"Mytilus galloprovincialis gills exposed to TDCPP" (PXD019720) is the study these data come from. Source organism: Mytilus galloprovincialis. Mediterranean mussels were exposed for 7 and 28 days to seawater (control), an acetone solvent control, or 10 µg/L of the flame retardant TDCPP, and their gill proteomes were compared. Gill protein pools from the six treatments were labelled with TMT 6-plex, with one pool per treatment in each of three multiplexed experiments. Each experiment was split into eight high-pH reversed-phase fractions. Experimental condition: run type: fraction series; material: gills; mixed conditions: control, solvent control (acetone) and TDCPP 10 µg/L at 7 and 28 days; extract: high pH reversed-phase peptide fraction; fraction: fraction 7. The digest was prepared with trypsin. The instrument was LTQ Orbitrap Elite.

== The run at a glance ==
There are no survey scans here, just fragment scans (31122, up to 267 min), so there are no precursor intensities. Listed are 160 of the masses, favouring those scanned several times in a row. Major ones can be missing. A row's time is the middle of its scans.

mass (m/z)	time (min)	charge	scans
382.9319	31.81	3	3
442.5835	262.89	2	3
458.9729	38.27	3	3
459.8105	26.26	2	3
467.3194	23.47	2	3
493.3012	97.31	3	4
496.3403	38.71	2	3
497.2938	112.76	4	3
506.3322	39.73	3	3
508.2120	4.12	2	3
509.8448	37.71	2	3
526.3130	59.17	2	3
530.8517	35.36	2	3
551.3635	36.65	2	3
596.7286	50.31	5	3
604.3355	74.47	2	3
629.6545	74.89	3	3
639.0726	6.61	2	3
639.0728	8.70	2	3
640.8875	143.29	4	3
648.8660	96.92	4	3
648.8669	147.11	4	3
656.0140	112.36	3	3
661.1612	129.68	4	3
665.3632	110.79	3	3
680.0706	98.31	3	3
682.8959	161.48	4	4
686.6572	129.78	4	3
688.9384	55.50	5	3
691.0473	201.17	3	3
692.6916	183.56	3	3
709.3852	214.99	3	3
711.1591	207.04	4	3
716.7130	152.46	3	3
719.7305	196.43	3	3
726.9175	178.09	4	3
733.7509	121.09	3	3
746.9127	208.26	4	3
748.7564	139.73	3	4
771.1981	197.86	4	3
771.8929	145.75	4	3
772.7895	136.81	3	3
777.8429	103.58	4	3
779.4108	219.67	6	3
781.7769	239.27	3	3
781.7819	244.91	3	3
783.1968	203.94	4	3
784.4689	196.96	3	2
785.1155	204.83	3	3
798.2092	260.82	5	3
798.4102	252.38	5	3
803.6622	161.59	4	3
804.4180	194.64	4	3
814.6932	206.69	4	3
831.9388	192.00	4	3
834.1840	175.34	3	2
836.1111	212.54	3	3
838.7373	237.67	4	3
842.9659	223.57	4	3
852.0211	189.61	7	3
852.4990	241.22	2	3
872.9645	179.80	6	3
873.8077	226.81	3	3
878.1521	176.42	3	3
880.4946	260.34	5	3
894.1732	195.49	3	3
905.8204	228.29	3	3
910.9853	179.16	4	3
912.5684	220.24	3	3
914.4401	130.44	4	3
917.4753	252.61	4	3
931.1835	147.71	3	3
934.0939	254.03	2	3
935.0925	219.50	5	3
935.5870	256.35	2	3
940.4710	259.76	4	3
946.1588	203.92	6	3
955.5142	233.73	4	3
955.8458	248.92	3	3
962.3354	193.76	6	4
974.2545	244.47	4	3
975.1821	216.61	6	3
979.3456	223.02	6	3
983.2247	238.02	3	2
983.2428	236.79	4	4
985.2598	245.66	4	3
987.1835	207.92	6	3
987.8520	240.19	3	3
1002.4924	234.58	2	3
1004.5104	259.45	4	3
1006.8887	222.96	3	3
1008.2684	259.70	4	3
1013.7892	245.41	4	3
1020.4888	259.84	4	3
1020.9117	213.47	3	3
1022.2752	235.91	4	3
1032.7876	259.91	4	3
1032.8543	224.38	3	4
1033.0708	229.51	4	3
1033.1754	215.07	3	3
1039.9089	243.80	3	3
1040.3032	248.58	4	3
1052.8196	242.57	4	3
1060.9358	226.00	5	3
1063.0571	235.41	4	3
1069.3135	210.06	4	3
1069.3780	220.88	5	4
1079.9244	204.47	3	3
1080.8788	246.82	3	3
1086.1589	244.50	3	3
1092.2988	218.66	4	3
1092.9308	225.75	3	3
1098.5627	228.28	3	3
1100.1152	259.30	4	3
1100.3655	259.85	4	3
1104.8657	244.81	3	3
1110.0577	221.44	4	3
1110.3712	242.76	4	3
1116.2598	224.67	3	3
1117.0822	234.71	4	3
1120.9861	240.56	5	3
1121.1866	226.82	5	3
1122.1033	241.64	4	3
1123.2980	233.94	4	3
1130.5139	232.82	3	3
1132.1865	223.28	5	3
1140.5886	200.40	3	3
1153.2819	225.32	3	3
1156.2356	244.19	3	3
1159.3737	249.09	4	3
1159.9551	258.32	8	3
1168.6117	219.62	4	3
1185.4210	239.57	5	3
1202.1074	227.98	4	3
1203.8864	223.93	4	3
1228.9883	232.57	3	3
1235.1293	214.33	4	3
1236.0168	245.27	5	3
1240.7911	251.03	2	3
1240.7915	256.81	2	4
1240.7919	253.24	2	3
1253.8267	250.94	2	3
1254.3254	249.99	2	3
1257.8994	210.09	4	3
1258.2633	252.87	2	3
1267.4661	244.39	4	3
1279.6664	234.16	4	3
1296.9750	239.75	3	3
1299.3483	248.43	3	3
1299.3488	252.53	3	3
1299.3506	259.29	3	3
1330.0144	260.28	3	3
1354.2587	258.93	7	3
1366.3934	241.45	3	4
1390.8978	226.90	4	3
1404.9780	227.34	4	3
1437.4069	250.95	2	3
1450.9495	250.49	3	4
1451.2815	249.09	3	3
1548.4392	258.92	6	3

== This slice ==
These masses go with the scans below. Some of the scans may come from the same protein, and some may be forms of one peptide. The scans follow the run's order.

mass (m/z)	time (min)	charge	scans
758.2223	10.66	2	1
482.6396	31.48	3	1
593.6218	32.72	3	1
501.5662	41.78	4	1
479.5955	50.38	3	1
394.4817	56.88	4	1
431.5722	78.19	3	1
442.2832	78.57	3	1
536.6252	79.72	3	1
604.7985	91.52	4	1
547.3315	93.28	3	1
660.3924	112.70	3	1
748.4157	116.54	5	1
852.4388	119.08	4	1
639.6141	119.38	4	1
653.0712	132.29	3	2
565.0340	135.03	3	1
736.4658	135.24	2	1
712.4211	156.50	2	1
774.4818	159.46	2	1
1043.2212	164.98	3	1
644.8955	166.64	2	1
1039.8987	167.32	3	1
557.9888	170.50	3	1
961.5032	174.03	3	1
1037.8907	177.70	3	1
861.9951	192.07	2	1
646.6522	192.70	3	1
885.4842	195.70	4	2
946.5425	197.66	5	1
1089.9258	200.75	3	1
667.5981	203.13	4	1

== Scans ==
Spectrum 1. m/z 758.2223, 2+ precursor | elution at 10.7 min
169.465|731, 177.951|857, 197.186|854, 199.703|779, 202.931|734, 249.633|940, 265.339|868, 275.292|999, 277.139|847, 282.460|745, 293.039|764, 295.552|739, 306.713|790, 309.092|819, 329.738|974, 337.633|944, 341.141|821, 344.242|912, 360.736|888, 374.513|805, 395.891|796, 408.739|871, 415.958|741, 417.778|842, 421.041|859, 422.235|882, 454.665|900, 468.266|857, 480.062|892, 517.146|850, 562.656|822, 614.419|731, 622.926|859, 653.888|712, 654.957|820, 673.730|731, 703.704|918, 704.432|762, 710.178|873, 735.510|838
Peak assignments: none
First choice: unknown

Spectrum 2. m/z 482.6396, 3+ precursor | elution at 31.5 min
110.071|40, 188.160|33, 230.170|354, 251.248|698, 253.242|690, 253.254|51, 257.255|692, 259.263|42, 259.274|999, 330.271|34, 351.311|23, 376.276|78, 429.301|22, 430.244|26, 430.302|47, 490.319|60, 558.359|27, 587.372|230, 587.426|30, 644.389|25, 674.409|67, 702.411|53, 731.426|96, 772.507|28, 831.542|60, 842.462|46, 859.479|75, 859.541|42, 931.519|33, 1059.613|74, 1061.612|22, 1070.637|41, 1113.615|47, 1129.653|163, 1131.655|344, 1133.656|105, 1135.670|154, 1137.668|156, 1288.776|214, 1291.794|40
Peak assignments:
230.170 cleaved tag
376.276 y1
430.244 y6²⁺
490.319 y2
587.372 y3
587.426 b1
674.409 y4
731.426 y5
772.507 b3
831.542 a4
842.462 y6-NH3
859.479 y6
859.541 b4
1070.637 b6
First choice: [+229.1629]-K[+229.1629]QGSPNK[+229.1629] - 0.90

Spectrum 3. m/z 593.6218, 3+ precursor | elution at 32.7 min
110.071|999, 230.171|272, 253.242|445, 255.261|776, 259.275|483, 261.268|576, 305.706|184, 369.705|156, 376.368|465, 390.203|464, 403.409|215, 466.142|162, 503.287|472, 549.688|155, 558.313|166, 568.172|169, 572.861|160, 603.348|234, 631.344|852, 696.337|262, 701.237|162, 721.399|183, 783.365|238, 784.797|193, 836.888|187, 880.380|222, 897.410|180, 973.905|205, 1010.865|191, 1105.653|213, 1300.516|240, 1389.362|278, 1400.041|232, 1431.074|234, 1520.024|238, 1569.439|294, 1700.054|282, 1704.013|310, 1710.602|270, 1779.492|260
Peak assignments:
110.071 imm. H
230.171 cleaved tag
390.203 b1
503.287 b2
603.348 a3
631.344 b3
696.337 y3
783.365 y4
880.380 y5-NH3
897.410 y5
First choice: [+229.1629]-C[+57.0215]LQHNNSC[+57.0215]C[+57.0215]K[+229.1629] - 0.99

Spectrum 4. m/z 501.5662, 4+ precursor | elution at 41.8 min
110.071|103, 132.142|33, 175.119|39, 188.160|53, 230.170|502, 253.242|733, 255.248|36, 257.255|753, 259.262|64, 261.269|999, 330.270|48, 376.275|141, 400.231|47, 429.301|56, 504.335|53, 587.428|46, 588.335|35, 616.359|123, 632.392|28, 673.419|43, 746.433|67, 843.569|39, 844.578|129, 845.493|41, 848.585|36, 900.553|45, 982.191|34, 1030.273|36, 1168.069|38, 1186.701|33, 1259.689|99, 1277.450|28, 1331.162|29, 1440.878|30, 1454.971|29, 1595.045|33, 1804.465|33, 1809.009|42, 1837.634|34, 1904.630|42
Peak assignments:
230.170 cleaved tag
376.275 y1
504.335 y2
587.428 b1
632.392 y3
746.433 y4
900.553 b4
First choice: [+229.1629]-K[+229.1629]PTDK[+229.1629]NQQK[+229.1629] - 0.90

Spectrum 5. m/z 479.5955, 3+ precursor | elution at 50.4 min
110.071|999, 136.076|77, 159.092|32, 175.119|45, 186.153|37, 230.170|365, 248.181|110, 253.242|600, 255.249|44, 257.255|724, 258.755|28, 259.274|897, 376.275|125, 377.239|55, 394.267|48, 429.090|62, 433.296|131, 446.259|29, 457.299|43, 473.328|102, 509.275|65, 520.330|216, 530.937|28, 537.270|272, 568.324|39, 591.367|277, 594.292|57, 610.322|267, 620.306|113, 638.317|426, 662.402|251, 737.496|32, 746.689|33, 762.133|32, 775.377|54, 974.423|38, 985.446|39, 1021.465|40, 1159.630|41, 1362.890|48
Peak assignments:
110.071 imm. H
230.170 cleaved tag
376.275 y1
377.239 b1
433.296 y2
509.275 a2
520.330 y3
537.270 b2
591.367 y4
610.322 a3
620.306 b3-H2O
638.317 b3
662.402 y5
775.377 b4
First choice: [+229.1629]-FC[+57.0215]THAASGK[+229.1629] - 0.99

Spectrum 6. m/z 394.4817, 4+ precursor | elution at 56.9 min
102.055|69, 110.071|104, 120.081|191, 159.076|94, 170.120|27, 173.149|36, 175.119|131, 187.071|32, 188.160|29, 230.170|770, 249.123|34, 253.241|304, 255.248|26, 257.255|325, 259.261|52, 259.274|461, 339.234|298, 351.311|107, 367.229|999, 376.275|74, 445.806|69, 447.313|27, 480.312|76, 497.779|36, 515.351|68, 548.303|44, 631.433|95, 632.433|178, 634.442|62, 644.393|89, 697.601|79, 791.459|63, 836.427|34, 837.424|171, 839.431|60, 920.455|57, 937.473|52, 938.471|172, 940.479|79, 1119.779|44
Peak assignments:
102.055 imm. E
110.071 imm. H
120.081 imm. F
175.119 y1
230.170 cleaved tag
339.234 a1
367.229 b1
480.312 b2
497.779 y6²⁺
515.351 y2-NH3
548.303 y7²⁺
644.393 y3-NH3
791.459 y4-NH3
First choice: [+229.1629]-HLTGEFEK[+229.1629]R - 0.99

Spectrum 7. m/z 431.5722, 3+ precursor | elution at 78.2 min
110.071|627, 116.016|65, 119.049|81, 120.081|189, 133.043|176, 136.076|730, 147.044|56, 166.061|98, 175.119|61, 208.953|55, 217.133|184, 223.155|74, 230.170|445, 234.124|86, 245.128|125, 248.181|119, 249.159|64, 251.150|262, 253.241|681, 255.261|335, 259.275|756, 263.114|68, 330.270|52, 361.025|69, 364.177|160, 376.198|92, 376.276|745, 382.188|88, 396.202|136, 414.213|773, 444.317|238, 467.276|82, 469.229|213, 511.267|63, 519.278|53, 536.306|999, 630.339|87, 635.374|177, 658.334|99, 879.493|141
Peak assignments:
110.071 imm. H
120.081 imm. F
133.043 imm. C(cam)
136.076 imm. Y
217.133 int PF-CO
223.155 int LH-CO
230.170 cleaved tag
245.128 int PF
249.159 a2
251.150 int LH
376.276 y1
382.188 int HPF
396.202 b3-H2O
414.213 b3
511.267 b4
519.278 y2-NH3
536.306 y2
630.339 a5
635.374 y3
658.334 b5
879.493 y5
First choice: YLHPFVC[+57.0215]K[+229.1629] - 0.99

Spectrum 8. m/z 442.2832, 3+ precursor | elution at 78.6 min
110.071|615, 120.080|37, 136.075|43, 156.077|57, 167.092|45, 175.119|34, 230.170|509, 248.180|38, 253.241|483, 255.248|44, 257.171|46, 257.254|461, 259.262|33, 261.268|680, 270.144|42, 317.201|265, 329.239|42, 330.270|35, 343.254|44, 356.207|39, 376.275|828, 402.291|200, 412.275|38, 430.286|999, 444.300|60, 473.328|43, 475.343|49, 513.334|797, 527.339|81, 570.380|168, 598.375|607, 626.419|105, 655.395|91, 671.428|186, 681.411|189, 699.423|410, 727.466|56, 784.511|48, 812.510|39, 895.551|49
Peak assignments:
110.071 imm. H
230.170 cleaved tag
257.171 y2²⁺
270.144 int PAT
317.201 b1
376.275 y1
402.291 a2
412.275 b2-H2O
430.286 b2
513.334 y2
527.339 b3
570.380 a4
598.375 b4
626.419 y3
671.428 a5
681.411 b5-H2O
699.423 b5
727.466 y4
784.511 a6
812.510 b6
895.551 y6
First choice: [+229.1629]-SLPATIHK[+229.1629] - 0.99

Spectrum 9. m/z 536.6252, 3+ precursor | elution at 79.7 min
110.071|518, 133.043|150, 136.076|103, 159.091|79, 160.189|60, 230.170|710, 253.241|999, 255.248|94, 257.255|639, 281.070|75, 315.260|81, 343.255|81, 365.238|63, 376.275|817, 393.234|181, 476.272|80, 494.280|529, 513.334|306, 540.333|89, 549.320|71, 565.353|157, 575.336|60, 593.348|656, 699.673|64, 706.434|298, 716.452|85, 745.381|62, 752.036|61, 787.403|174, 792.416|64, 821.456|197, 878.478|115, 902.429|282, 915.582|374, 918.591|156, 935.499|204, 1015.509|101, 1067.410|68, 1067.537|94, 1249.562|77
Peak assignments:
110.071 imm. H
133.043 imm. C(cam)
136.076 imm. Y
230.170 cleaved tag
365.238 a1
376.275 y1
393.234 b1
476.272 b2-H2O
494.280 b2
513.334 y2
565.353 a3
575.336 b3-H2O
593.348 b3
706.434 b4
787.403 y5
821.456 b5
878.478 b6
902.429 y6
935.499 b7
1015.509 y7
First choice: [+229.1629]-YTVLN[+0.9840]GGC[+57.0215]HK[+229.1629] - 0.99

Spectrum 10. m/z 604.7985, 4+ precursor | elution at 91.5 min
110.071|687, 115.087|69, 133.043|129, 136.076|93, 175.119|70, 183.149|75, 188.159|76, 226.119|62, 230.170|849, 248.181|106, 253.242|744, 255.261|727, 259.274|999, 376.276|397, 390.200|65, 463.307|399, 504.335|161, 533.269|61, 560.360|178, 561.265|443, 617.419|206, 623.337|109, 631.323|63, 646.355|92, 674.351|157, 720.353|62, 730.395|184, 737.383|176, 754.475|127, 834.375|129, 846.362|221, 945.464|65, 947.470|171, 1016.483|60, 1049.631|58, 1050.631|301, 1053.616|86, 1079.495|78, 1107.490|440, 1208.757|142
Peak assignments:
110.071 imm. H
133.043 imm. C(cam)
230.170 cleaved tag
376.276 y1
390.200 b1
463.307 y2
533.269 a3
561.265 b3
623.337 y3
646.355 a4
674.351 b4
720.353 y4-NH3
737.383 y4
834.375 b5
945.464 y6-NH3
947.470 b6
1079.495 a7
1107.490 b7
First choice: [+229.1629]-C[+57.0215]GNIC[+57.0215]LC[+57.0215]HPIPQNC[+57.0215]SK[+229.1629] - 0.99

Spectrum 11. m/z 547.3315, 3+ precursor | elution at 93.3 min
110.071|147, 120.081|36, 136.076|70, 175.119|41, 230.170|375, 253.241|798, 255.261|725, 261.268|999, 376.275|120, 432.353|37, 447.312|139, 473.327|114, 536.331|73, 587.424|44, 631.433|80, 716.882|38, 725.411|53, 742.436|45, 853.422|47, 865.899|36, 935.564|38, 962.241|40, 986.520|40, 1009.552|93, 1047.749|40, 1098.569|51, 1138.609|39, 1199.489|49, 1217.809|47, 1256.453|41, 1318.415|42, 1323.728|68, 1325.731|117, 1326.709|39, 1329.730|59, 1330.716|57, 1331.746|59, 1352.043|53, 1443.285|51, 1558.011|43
Peak assignments:
120.081 imm. F
230.170 cleaved tag
376.275 y1
447.312 y2
587.424 b1
631.433 y4
1009.552 b4
First choice: [+229.1629]-K[+229.1629]C[+57.0215]FDAIAK[+229.1629] - 0.90

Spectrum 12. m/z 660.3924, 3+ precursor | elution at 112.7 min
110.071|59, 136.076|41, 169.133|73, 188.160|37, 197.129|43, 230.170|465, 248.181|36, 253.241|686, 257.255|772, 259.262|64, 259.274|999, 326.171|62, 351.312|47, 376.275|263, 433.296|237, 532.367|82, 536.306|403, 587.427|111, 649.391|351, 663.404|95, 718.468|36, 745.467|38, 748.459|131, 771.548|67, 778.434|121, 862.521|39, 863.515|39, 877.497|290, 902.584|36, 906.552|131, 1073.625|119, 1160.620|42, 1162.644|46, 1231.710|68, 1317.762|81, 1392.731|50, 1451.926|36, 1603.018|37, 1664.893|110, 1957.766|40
Peak assignments:
230.170 cleaved tag
326.171 int PVE
376.275 y1
536.306 y2
587.427 b1
649.391 y3
718.468 b2
748.459 y4
877.497 y5
906.552 b4
1073.625 y7
1231.710 b7
1392.731 y10
First choice: [+229.1629]-K[+229.1629]MSTPVEVLC[+57.0215]K[+229.1629] - 0.99

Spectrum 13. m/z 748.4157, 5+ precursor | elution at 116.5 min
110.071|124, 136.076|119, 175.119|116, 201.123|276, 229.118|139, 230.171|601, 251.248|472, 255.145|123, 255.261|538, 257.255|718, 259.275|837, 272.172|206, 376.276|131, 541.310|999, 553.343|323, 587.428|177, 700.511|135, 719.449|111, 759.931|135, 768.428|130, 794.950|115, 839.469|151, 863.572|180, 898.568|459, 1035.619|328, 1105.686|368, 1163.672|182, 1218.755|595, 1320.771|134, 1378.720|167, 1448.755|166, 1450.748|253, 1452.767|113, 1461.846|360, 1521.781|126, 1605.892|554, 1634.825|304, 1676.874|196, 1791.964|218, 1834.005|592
Peak assignments:
110.071 imm. H
136.076 imm. Y
175.119 y1
201.123 int SL
229.118 int LD
230.171 cleaved tag
255.145 y2-NH3
272.172 y2
541.310 y5
553.343 b5²⁺
587.428 b1
700.511 b2
759.931 b9²⁺
768.428 y12²⁺
794.950 b10-NH3²⁺
839.469 y14²⁺
863.572 b3
898.568 y6
1035.619 y7
1105.686 b5
1163.672 y8
1218.755 b6
1461.846 b8
1605.892 b10
1791.964 y15
1834.005 b12
First choice: [+229.1629]-K[+229.1629]IYQNIQDGSLDLNAAESGVQHK[+229.1629]PATPR - 0.99

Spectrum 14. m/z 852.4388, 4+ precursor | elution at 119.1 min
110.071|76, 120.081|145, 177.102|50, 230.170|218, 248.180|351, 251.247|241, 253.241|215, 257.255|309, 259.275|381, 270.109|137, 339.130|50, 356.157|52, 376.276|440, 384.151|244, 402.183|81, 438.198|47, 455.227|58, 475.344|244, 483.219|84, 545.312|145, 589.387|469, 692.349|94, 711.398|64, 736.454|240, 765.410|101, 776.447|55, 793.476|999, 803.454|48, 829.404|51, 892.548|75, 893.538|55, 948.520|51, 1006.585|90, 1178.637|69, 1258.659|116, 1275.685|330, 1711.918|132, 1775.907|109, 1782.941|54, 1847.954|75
Peak assignments: none
First choice: not identified

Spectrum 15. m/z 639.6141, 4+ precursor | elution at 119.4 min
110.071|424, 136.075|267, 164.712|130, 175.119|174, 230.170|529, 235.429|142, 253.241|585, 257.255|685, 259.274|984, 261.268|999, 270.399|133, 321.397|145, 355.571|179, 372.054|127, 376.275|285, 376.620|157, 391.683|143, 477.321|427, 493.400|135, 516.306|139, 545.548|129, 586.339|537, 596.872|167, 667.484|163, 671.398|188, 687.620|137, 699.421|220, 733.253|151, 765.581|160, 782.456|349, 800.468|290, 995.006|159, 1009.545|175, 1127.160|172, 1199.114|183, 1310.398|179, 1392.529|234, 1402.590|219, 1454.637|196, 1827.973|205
Peak assignments: none
First choice: no confident match

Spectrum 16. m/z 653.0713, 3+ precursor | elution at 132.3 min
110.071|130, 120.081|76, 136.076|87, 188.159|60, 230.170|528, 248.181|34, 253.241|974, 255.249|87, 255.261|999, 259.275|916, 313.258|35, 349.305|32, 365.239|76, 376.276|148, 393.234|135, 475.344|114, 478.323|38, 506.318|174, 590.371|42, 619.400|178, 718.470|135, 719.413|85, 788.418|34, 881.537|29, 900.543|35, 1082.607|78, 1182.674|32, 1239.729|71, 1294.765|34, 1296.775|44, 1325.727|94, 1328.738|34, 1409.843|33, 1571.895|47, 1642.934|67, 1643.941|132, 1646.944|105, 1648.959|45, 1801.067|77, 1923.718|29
Peak assignments:
136.076 imm. Y
230.170 cleaved tag
365.239 a1
376.276 y1
393.234 b1
475.344 y2
478.323 a2
506.318 b2
590.371 y3
619.400 b3
718.470 b4
719.413 y4
881.537 b5
1239.729 y6
First choice: [+229.1629]-YLLVYK[+229.1629]EDVK[+229.1629] - 0.99

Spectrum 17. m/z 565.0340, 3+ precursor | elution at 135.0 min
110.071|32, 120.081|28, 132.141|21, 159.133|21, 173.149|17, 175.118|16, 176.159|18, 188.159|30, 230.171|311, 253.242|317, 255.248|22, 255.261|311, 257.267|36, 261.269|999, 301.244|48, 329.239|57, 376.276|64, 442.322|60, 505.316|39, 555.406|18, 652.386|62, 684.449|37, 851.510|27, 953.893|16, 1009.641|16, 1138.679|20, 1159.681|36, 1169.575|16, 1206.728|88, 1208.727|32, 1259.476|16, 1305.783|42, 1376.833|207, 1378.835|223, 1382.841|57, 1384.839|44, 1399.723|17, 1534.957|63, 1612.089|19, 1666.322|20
Peak assignments:
120.081 imm. F
230.171 cleaved tag
301.244 a1
329.239 b1
376.276 y1
442.322 b2
505.316 y2
555.406 b3
652.386 y3
684.449 b4
1009.641 y4
1138.679 y5
First choice: [+229.1629]-VLLEK[+229.1629]FEK[+229.1629] - 0.90

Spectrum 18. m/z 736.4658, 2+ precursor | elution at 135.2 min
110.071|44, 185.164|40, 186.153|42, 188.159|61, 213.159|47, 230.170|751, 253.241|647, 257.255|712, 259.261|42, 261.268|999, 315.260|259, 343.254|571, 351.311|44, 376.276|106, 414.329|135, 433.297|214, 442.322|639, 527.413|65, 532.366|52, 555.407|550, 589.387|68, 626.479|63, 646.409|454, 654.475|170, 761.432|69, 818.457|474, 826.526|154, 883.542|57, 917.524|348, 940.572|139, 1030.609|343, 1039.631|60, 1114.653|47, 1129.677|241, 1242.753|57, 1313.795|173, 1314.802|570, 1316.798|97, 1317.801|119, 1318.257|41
Peak assignments:
185.164 int VL-CO
213.159 int VL
230.170 cleaved tag
315.260 a1
343.254 b1
376.276 y1
414.329 a2
433.297 y2
442.322 b2
527.413 a3
532.366 y3
555.407 b3
589.387 y4
626.479 a4
646.409 y5
654.475 b4
761.432 y6
818.457 y7
826.526 b6
883.542 b7
917.524 y8
940.572 b8
1030.609 y9
1039.631 b9
1129.677 y10
First choice: [+229.1629]-LVLVGDGGVGK[+229.1629] - 0.99

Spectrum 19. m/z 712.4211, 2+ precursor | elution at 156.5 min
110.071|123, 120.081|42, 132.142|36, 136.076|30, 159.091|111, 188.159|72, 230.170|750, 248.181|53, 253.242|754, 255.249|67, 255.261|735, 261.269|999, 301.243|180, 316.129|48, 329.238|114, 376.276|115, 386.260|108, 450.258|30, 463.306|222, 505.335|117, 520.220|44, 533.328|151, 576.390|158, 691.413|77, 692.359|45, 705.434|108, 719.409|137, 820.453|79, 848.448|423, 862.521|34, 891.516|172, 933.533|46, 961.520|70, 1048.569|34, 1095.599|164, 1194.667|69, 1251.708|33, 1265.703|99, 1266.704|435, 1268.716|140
Peak assignments:
120.081 imm. F
159.091 imm. W
230.170 cleaved tag
301.243 a1
329.238 b1
376.276 y1
386.260 b2
463.306 y2
505.335 a3
520.220 int GFWE
533.328 b3
576.390 y3
691.413 a4
705.434 y4
719.409 b4
820.453 a5
848.448 b5
891.516 y5
1048.569 b7
1095.599 y7
First choice: [+229.1629]-VGFWEISK[+229.1629] - 0.99

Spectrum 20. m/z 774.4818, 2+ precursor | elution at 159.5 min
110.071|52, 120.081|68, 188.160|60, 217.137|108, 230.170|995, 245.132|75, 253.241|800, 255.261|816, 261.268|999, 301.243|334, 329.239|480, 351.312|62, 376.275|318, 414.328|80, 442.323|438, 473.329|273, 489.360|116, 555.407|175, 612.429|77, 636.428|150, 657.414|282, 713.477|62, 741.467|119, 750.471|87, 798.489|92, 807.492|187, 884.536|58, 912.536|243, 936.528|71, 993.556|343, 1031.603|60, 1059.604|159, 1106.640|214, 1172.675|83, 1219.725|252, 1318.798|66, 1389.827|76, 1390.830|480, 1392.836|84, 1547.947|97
Peak assignments:
120.081 imm. F
230.170 cleaved tag
301.243 a1
329.239 b1
376.275 y1
414.328 a2
442.323 b2
489.360 y2
555.407 b3
612.429 b4
636.428 y3
713.477 a5
741.467 b5
750.471 y4
798.489 b6
807.492 y5
884.536 a7
912.536 b7
936.528 y6
993.556 y7
1031.603 a8
1059.604 b8
1106.640 y8
1219.725 y9
1547.947 precursor
First choice: [+229.1629]-VLLGEGNFLK[+229.1629] - 0.99

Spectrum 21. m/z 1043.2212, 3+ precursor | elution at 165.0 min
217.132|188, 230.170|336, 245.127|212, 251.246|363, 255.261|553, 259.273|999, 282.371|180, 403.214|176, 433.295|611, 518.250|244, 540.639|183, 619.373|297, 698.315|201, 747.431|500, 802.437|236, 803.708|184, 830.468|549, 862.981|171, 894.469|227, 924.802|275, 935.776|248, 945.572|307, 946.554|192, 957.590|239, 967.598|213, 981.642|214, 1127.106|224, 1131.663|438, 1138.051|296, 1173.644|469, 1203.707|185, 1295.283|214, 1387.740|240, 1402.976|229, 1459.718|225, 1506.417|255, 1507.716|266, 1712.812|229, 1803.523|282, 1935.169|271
Peak assignments:
230.170 cleaved tag
433.295 y2
619.373 y3
747.431 y5
830.468 y6-CH4SO
894.469 y6
945.572 b5
1131.663 b7
First choice: [+229.1629]-SK[+229.1629]GVDSVAC[+57.0215]ISVNDPFVM[+15.9949]GAWGK[+229.1629] - 0.90

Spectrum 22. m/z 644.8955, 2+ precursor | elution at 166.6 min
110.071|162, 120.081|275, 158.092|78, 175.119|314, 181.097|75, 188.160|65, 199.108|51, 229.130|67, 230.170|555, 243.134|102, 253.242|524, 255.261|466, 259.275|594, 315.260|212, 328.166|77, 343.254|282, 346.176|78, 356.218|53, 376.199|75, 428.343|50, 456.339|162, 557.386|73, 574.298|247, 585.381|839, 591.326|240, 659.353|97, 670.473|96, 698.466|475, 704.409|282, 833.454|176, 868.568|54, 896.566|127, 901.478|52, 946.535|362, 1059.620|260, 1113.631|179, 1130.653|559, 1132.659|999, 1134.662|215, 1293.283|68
Peak assignments:
120.081 imm. F
158.092 y1-NH3
175.119 y1
181.097 int PT-H2O
199.108 int PT
229.130 y2-NH3
230.170 cleaved tag
243.134 int IE
315.260 a1
328.166 int PTF-H2O
343.254 b1
346.176 int PTF
356.218 int IEI
376.199 y3-NH3
428.343 a2
456.339 b2
557.386 a3
574.298 y5-NH3
585.381 b3
591.326 y5
670.473 a4
698.466 b4
704.409 y6
833.454 y7
868.568 a6
896.566 b6
946.535 y8
First choice: [+229.1629]-LIEIPTFAR - 0.99

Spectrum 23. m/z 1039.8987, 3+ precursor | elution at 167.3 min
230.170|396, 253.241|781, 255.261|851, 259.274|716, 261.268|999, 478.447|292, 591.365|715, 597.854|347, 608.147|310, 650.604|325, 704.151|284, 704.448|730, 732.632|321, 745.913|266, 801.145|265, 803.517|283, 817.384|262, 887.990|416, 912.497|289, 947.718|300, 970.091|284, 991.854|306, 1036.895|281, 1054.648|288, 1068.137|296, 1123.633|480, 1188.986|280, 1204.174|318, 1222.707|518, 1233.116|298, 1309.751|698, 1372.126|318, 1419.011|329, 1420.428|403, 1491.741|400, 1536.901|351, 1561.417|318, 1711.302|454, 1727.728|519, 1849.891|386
Peak assignments:
230.170 cleaved tag
591.365 y3
704.448 y4
803.517 y5
1222.707 b8
1309.751 b9
First choice: [+229.1629]-K[+229.1629]GSSFSAVSVQDFESGGWVISQK[+229.1629] - 0.90

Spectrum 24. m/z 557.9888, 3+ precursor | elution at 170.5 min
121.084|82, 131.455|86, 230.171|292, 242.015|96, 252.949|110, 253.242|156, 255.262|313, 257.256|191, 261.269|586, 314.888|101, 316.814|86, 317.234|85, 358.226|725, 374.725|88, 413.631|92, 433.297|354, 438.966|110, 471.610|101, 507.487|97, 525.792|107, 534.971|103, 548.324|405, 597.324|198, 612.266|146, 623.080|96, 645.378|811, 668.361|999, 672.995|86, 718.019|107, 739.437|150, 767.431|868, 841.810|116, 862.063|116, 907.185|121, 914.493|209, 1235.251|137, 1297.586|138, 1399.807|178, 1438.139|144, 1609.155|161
Peak assignments:
230.171 cleaved tag
433.297 y2
548.324 y3
597.324 b3
645.378 y4
668.361 b4
739.437 a5
767.431 b5
914.493 b6
First choice: [+229.1629]-FYGAVFLPDGK[+229.1629] - 0.99

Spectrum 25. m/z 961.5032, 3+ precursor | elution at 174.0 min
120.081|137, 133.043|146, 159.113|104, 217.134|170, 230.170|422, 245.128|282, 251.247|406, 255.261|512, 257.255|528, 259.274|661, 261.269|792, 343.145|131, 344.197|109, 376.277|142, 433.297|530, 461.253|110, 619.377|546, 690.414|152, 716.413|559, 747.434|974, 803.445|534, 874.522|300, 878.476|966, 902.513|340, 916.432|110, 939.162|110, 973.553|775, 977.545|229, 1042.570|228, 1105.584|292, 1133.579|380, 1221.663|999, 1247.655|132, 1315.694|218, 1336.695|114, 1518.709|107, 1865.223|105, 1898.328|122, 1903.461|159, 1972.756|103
Compared with scan 21, the neutral mass is about 245.15 Da lighter. The peaks in common include that scan's y2, y3 and y5.
Peak assignments:
120.081 imm. F
133.043 imm. C(cam)
217.134 int PF-CO
230.170 cleaved tag
245.128 int PF
344.197 int PFV
376.277 y1
433.297 y2
619.377 y3
690.414 y4
716.413 b5
747.434 y5
803.445 b6
874.522 a7
878.476 y6
902.513 b7
973.553 b8
977.545 y7
1105.584 a9
1133.579 b9
1221.663 y9
1315.694 b11-H2O
1336.695 y10
First choice: SK[+229.1629]GVDSVAC[+57.0215]ISVNDPFVMGAWGK[+229.1629] - 0.99

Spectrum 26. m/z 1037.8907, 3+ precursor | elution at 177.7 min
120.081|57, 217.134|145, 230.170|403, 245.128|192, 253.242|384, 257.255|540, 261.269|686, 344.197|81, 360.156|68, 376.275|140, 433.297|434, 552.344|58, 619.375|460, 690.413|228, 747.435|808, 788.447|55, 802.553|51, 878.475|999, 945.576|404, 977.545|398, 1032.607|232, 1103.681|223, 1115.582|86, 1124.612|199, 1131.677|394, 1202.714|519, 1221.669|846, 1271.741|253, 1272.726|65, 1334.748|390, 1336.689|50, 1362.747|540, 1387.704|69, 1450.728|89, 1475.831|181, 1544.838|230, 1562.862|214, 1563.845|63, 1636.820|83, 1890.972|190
Compared with scan 25, the neutral mass is about 229.16 Da heavier. Shared peaks include that scan's y2, y3, y4, y5, y6, y7, y9 and y10. Moved by the same mass: that scan's b5 to 945.576, b6 to 1032.607, b7 to 1131.677, b8 to 1202.714, b9 to 1362.747.
Peak assignments:
120.081 imm. F
217.134 int PF-CO
230.170 cleaved tag
245.128 int PF
344.197 int PFV
360.156 int DPF
376.275 y1
433.297 y2
619.375 y3
690.413 y4
747.435 y5
878.475 y6
945.576 b5
977.545 y7
1032.607 b6
1103.681 a7
1124.612 y8
1131.677 b7
1202.714 b8
1221.669 y9
1334.748 a9
1336.689 y10
1362.747 b9
1450.728 y11
1475.831 b10
1544.838 b11-H2O
1562.862 b11
1636.820 y13
First choice: [+229.1629]-SK[+229.1629]GVDSVAC[+57.0215]ISVNDPFVMGAWGK[+229.1629] - 0.99

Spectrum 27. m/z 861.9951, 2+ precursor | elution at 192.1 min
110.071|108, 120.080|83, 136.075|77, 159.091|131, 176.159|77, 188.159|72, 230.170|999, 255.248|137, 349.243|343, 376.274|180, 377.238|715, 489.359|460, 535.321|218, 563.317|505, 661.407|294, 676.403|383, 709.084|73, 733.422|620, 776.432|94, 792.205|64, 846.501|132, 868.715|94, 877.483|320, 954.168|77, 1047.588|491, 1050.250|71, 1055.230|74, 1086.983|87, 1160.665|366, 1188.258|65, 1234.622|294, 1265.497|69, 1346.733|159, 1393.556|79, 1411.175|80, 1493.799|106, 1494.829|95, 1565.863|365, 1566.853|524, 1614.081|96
Peak assignments:
120.080 imm. F
159.091 imm. W
230.170 cleaved tag
349.243 a1
376.274 y1
377.238 b1
489.359 y2
535.321 a2
563.317 b2
661.407 y4
676.403 b3
733.422 b4
776.432 y5
846.501 b5
877.483 y6
1047.588 y8
1160.665 y9
1234.622 b9
1346.733 y10
First choice: [+229.1629]-FWLGITDGDLK[+229.1629] - 0.99

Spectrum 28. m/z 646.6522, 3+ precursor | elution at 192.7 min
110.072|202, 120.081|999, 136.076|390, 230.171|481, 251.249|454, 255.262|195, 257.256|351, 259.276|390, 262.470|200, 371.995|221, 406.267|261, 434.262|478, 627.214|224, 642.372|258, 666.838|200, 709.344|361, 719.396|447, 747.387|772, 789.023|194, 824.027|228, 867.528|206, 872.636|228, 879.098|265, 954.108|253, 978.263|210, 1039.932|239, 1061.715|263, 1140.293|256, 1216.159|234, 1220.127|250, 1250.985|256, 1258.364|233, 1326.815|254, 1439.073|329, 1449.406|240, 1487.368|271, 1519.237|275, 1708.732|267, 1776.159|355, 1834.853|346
Peak assignments:
120.081 imm. F
136.076 imm. Y
230.171 cleaved tag
406.267 a2
434.262 b2
709.344 y5
719.396 a5
747.387 b5
First choice: [+229.1629]-GFPSEFATYLNFC[+57.0215]R - 0.55 / other - 0.45

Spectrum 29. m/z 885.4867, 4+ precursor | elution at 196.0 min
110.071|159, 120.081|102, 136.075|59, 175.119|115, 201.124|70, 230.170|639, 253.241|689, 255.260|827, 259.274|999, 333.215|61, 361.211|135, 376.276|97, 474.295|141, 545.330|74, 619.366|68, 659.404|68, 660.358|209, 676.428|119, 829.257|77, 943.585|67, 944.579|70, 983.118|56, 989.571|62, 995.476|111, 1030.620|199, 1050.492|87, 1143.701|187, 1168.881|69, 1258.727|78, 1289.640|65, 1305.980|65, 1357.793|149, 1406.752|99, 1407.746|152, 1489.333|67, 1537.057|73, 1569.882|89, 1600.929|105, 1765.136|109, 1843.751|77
Peak assignments:
120.081 imm. F
175.119 y1
230.170 cleaved tag
333.215 a1
361.211 b1
474.295 b2
545.330 b3
659.404 y4-NH3
660.358 b4
676.428 y4
943.585 y7
1030.620 y8
1143.701 y9
1258.727 y10
1357.793 y11
First choice: [+229.1629]-MLADTC[+57.0215]GAFTK[+229.1629]AVDLEVDLSGPLGSK[+229.1629]R - 0.90

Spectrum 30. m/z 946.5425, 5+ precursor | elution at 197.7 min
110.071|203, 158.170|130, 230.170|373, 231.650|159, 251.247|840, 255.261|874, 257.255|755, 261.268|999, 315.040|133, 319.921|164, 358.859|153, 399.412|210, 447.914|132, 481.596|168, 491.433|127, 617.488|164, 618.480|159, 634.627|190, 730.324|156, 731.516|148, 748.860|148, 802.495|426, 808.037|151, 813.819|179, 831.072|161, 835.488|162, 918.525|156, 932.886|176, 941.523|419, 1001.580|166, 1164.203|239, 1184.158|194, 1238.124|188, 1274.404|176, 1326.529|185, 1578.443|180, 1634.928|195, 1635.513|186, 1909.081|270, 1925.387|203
Peak assignments: none
First choice: unidentified

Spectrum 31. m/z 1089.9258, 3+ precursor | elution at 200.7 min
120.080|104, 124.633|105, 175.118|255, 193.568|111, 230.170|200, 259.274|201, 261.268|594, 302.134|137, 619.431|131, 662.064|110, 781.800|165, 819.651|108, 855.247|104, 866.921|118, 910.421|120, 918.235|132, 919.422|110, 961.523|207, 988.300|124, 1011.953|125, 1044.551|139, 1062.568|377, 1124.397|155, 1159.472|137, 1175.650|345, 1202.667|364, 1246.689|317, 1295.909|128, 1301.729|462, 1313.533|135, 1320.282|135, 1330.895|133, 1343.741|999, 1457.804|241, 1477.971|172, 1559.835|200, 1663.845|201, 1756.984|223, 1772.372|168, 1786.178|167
Peak assignments:
120.080 imm. F
175.118 y1
230.170 cleaved tag
961.523 y9
1044.551 y10-H2O
1062.568 y10
1175.650 y11
1202.667 b7
1246.689 y12
1301.729 b8
1343.741 y13
First choice: [+229.1629]-K[+229.1629]LSDGNEVFNFTNPALTSISSIALDR - 0.90

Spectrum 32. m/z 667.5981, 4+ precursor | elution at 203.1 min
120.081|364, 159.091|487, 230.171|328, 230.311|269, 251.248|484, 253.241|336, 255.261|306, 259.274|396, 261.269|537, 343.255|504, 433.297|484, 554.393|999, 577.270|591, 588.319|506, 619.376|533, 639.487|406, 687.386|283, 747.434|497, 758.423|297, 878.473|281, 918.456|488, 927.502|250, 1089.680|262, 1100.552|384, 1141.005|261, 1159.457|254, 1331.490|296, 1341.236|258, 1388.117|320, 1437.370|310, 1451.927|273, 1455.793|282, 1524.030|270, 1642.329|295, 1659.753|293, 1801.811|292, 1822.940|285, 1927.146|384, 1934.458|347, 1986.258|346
Compared with scan 25, this peptide measures about 215.12 Da lighter. Recurring here: that scan's y2, y3, y5 and y6. Moved by the same mass: scan 25's b6 to 588.319 (b4 here), b7 to 687.386 (b5 here), b8 to 758.423 (b6 here), b9 to 918.456 (b7 here).
Peak assignments:
120.081 imm. F
159.091 imm. W
230.171 cleaved tag
433.297 y2
588.319 b4
619.376 y3
687.386 b5
747.434 y5
758.423 b6
878.473 y6
918.456 b7
1100.552 b9-H2O
First choice: [+229.1629]-GVDSVAC[+57.0215]ISVNDPFVMGAWGK[+229.1629] - 0.90

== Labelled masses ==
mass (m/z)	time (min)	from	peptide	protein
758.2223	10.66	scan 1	no label	-
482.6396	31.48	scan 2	[+229.1629]-K[+229.1629]QGSPNK[+229.1629]	Cytosolic nonspecific dipeptidase (A0A8B6GU63)
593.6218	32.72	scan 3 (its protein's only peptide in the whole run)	[+229.1629]-C[+57.0215]LQHNNSC[+57.0215]C[+57.0215]K[+229.1629]	Tetratricopeptide repeat protein 21B (A0A8B6CXN1) (rests on one peptide)
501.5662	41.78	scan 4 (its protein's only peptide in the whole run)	[+229.1629]-K[+229.1629]PTDK[+229.1629]NQQK[+229.1629]	Uncharacterized protein (A0A8B6HJM9) (rests on one peptide)
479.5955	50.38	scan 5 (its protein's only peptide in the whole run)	[+229.1629]-FC[+57.0215]THAASGK[+229.1629]	Uncharacterized protein (A0A8B6H6F6) (rests on one peptide)
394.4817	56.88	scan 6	[+229.1629]-HLTGEFEK[+229.1629]R	GTP-binding nuclear protein (A0A140H125)
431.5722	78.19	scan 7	YLHPFVC[+57.0215]K[+229.1629]	C-type lectin domain-containing protein (A0A8B6HL76)
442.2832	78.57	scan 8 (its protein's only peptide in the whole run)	[+229.1629]-SLPATIHK[+229.1629]	Uncharacterized protein (A0A8B6G1J2) (rests on one peptide)
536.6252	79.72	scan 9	[+229.1629]-YTVLN[+0.9840]GGC[+57.0215]HK[+229.1629]	C-type lectin domain-containing protein (A0A8B6HL76)
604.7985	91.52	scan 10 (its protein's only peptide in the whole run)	[+229.1629]-C[+57.0215]GNIC[+57.0215]LC[+57.0215]HPIPQNC[+57.0215]SK[+229.1629]	Uncharacterized protein (A0A8B6BXB2) (rests on one peptide)
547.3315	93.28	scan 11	[+229.1629]-K[+229.1629]C[+57.0215]FDAIAK[+229.1629]	Dynein heavy chain, axonemal (A0A8B6E1I1)
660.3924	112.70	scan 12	[+229.1629]-K[+229.1629]MSTPVEVLC[+57.0215]K[+229.1629]	Casein kinase I isoform alpha (A0A8B6HH78)
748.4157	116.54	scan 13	[+229.1629]-K[+229.1629]IYQNIQDGSLDLNAAESGVQHK[+229.1629]PATPR	Ras-related protein Rab-14 (A0A8B6CUP7)
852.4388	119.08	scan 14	no label	-
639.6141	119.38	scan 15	no label	-
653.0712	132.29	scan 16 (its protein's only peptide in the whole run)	[+229.1629]-YLLVYK[+229.1629]EDVK[+229.1629]	Amine oxidase (A0A8B6CEB9) (rests on one peptide)
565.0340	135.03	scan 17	[+229.1629]-VLLEK[+229.1629]FEK[+229.1629]	Uncharacterized protein (A0A8B6HNV5)
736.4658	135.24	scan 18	[+229.1629]-LVLVGDGGVGK[+229.1629]	GTP-binding nuclear protein (A0A140H125)
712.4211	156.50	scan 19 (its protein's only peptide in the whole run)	[+229.1629]-VGFWEISK[+229.1629]	Dimethylargininase (A0A8B6D255) (rests on one peptide)
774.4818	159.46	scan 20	[+229.1629]-VLLGEGNFLK[+229.1629]	Dynein heavy chain, axonemal (A0A8B6E1I1)
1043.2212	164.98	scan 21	[+229.1629]-SK[+229.1629]GVDSVAC[+57.0215]ISVNDPFVM[+15.9949]GAWGK[+229.1629]	Peroxiredoxin-5 (A0A8B6GKK6)
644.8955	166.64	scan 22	[+229.1629]-LIEIPTFAR	a variant or close relative of Dynein heavy chain, axonemal (A0A8B6E1I1)
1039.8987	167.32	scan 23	[+229.1629]-K[+229.1629]GSSFSAVSVQDFESGGWVISQK[+229.1629]	Tyrosine-protein kinase (A0A8B6C3T8)
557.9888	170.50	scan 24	[+229.1629]-FYGAVFLPDGK[+229.1629]	Uncharacterized protein (A0A8B6HNV5)
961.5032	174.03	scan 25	SK[+229.1629]GVDSVAC[+57.0215]ISVNDPFVMGAWGK[+229.1629]	Peroxiredoxin-5 (A0A8B6GKK6)
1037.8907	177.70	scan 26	[+229.1629]-SK[+229.1629]GVDSVAC[+57.0215]ISVNDPFVMGAWGK[+229.1629]	Peroxiredoxin-5 (A0A8B6GKK6)
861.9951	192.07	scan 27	[+229.1629]-FWLGITDGDLK[+229.1629]	C-type lectin domain-containing protein (A0A8B6HL76)
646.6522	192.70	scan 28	[+229.1629]-GFPSEFATYLNFC[+57.0215]R (uncertain)	a variant or close relative of Casein kinase I isoform alpha (A0A8B6HH78), if the peptide is right
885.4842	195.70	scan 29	[+229.1629]-MLADTC[+57.0215]GAFTK[+229.1629]AVDLEVDLSGPLGSK[+229.1629]R	Peroxiredoxin-5 (A0A8B6GKK6)
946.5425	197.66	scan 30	no label	-
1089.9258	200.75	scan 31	[+229.1629]-K[+229.1629]LSDGNEVFNFTNPALTSISSIALDR	Uncharacterized protein (A0A8B6HNV5)
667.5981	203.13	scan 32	[+229.1629]-GVDSVAC[+57.0215]ISVNDPFVMGAWGK[+229.1629]	Peroxiredoxin-5 (A0A8B6GKK6)

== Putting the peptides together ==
- Scans 6 and 18: 2 peptides of GTP-binding nuclear protein (MGAL_10B061230, A0A140H125). These scans cover residues 11-21 and 28-36 of its 214 residues.
- Scans 7, 9 and 27: 3 peptides of C-type lectin domain-containing protein (MGAL_10B070121, A0A8B6HL76). These scans cover residues 43-52, 107-117 and 163-170 of its 265 residues.
- Scans 11, 20 and 22: 3 peptides of Dynein heavy chain, axonemal (MGAL_10B071738, A0A8B6E1I1) or of its close relatives.
- Scans 17, 24 and 31: 3 peptides of Uncharacterized protein (MGAL_10B014376, A0A8B6HNV5). These scans cover residues 26-36, 170-195 and 221-228 of its 257 residues.
- Scans 21, 25, 26, 29 and 32: 3 peptides of Peroxiredoxin-5 (MGAL_10B088510, A0A8B6GKK6). These scans cover residues 95-117 and 127-153 of its 190 residues.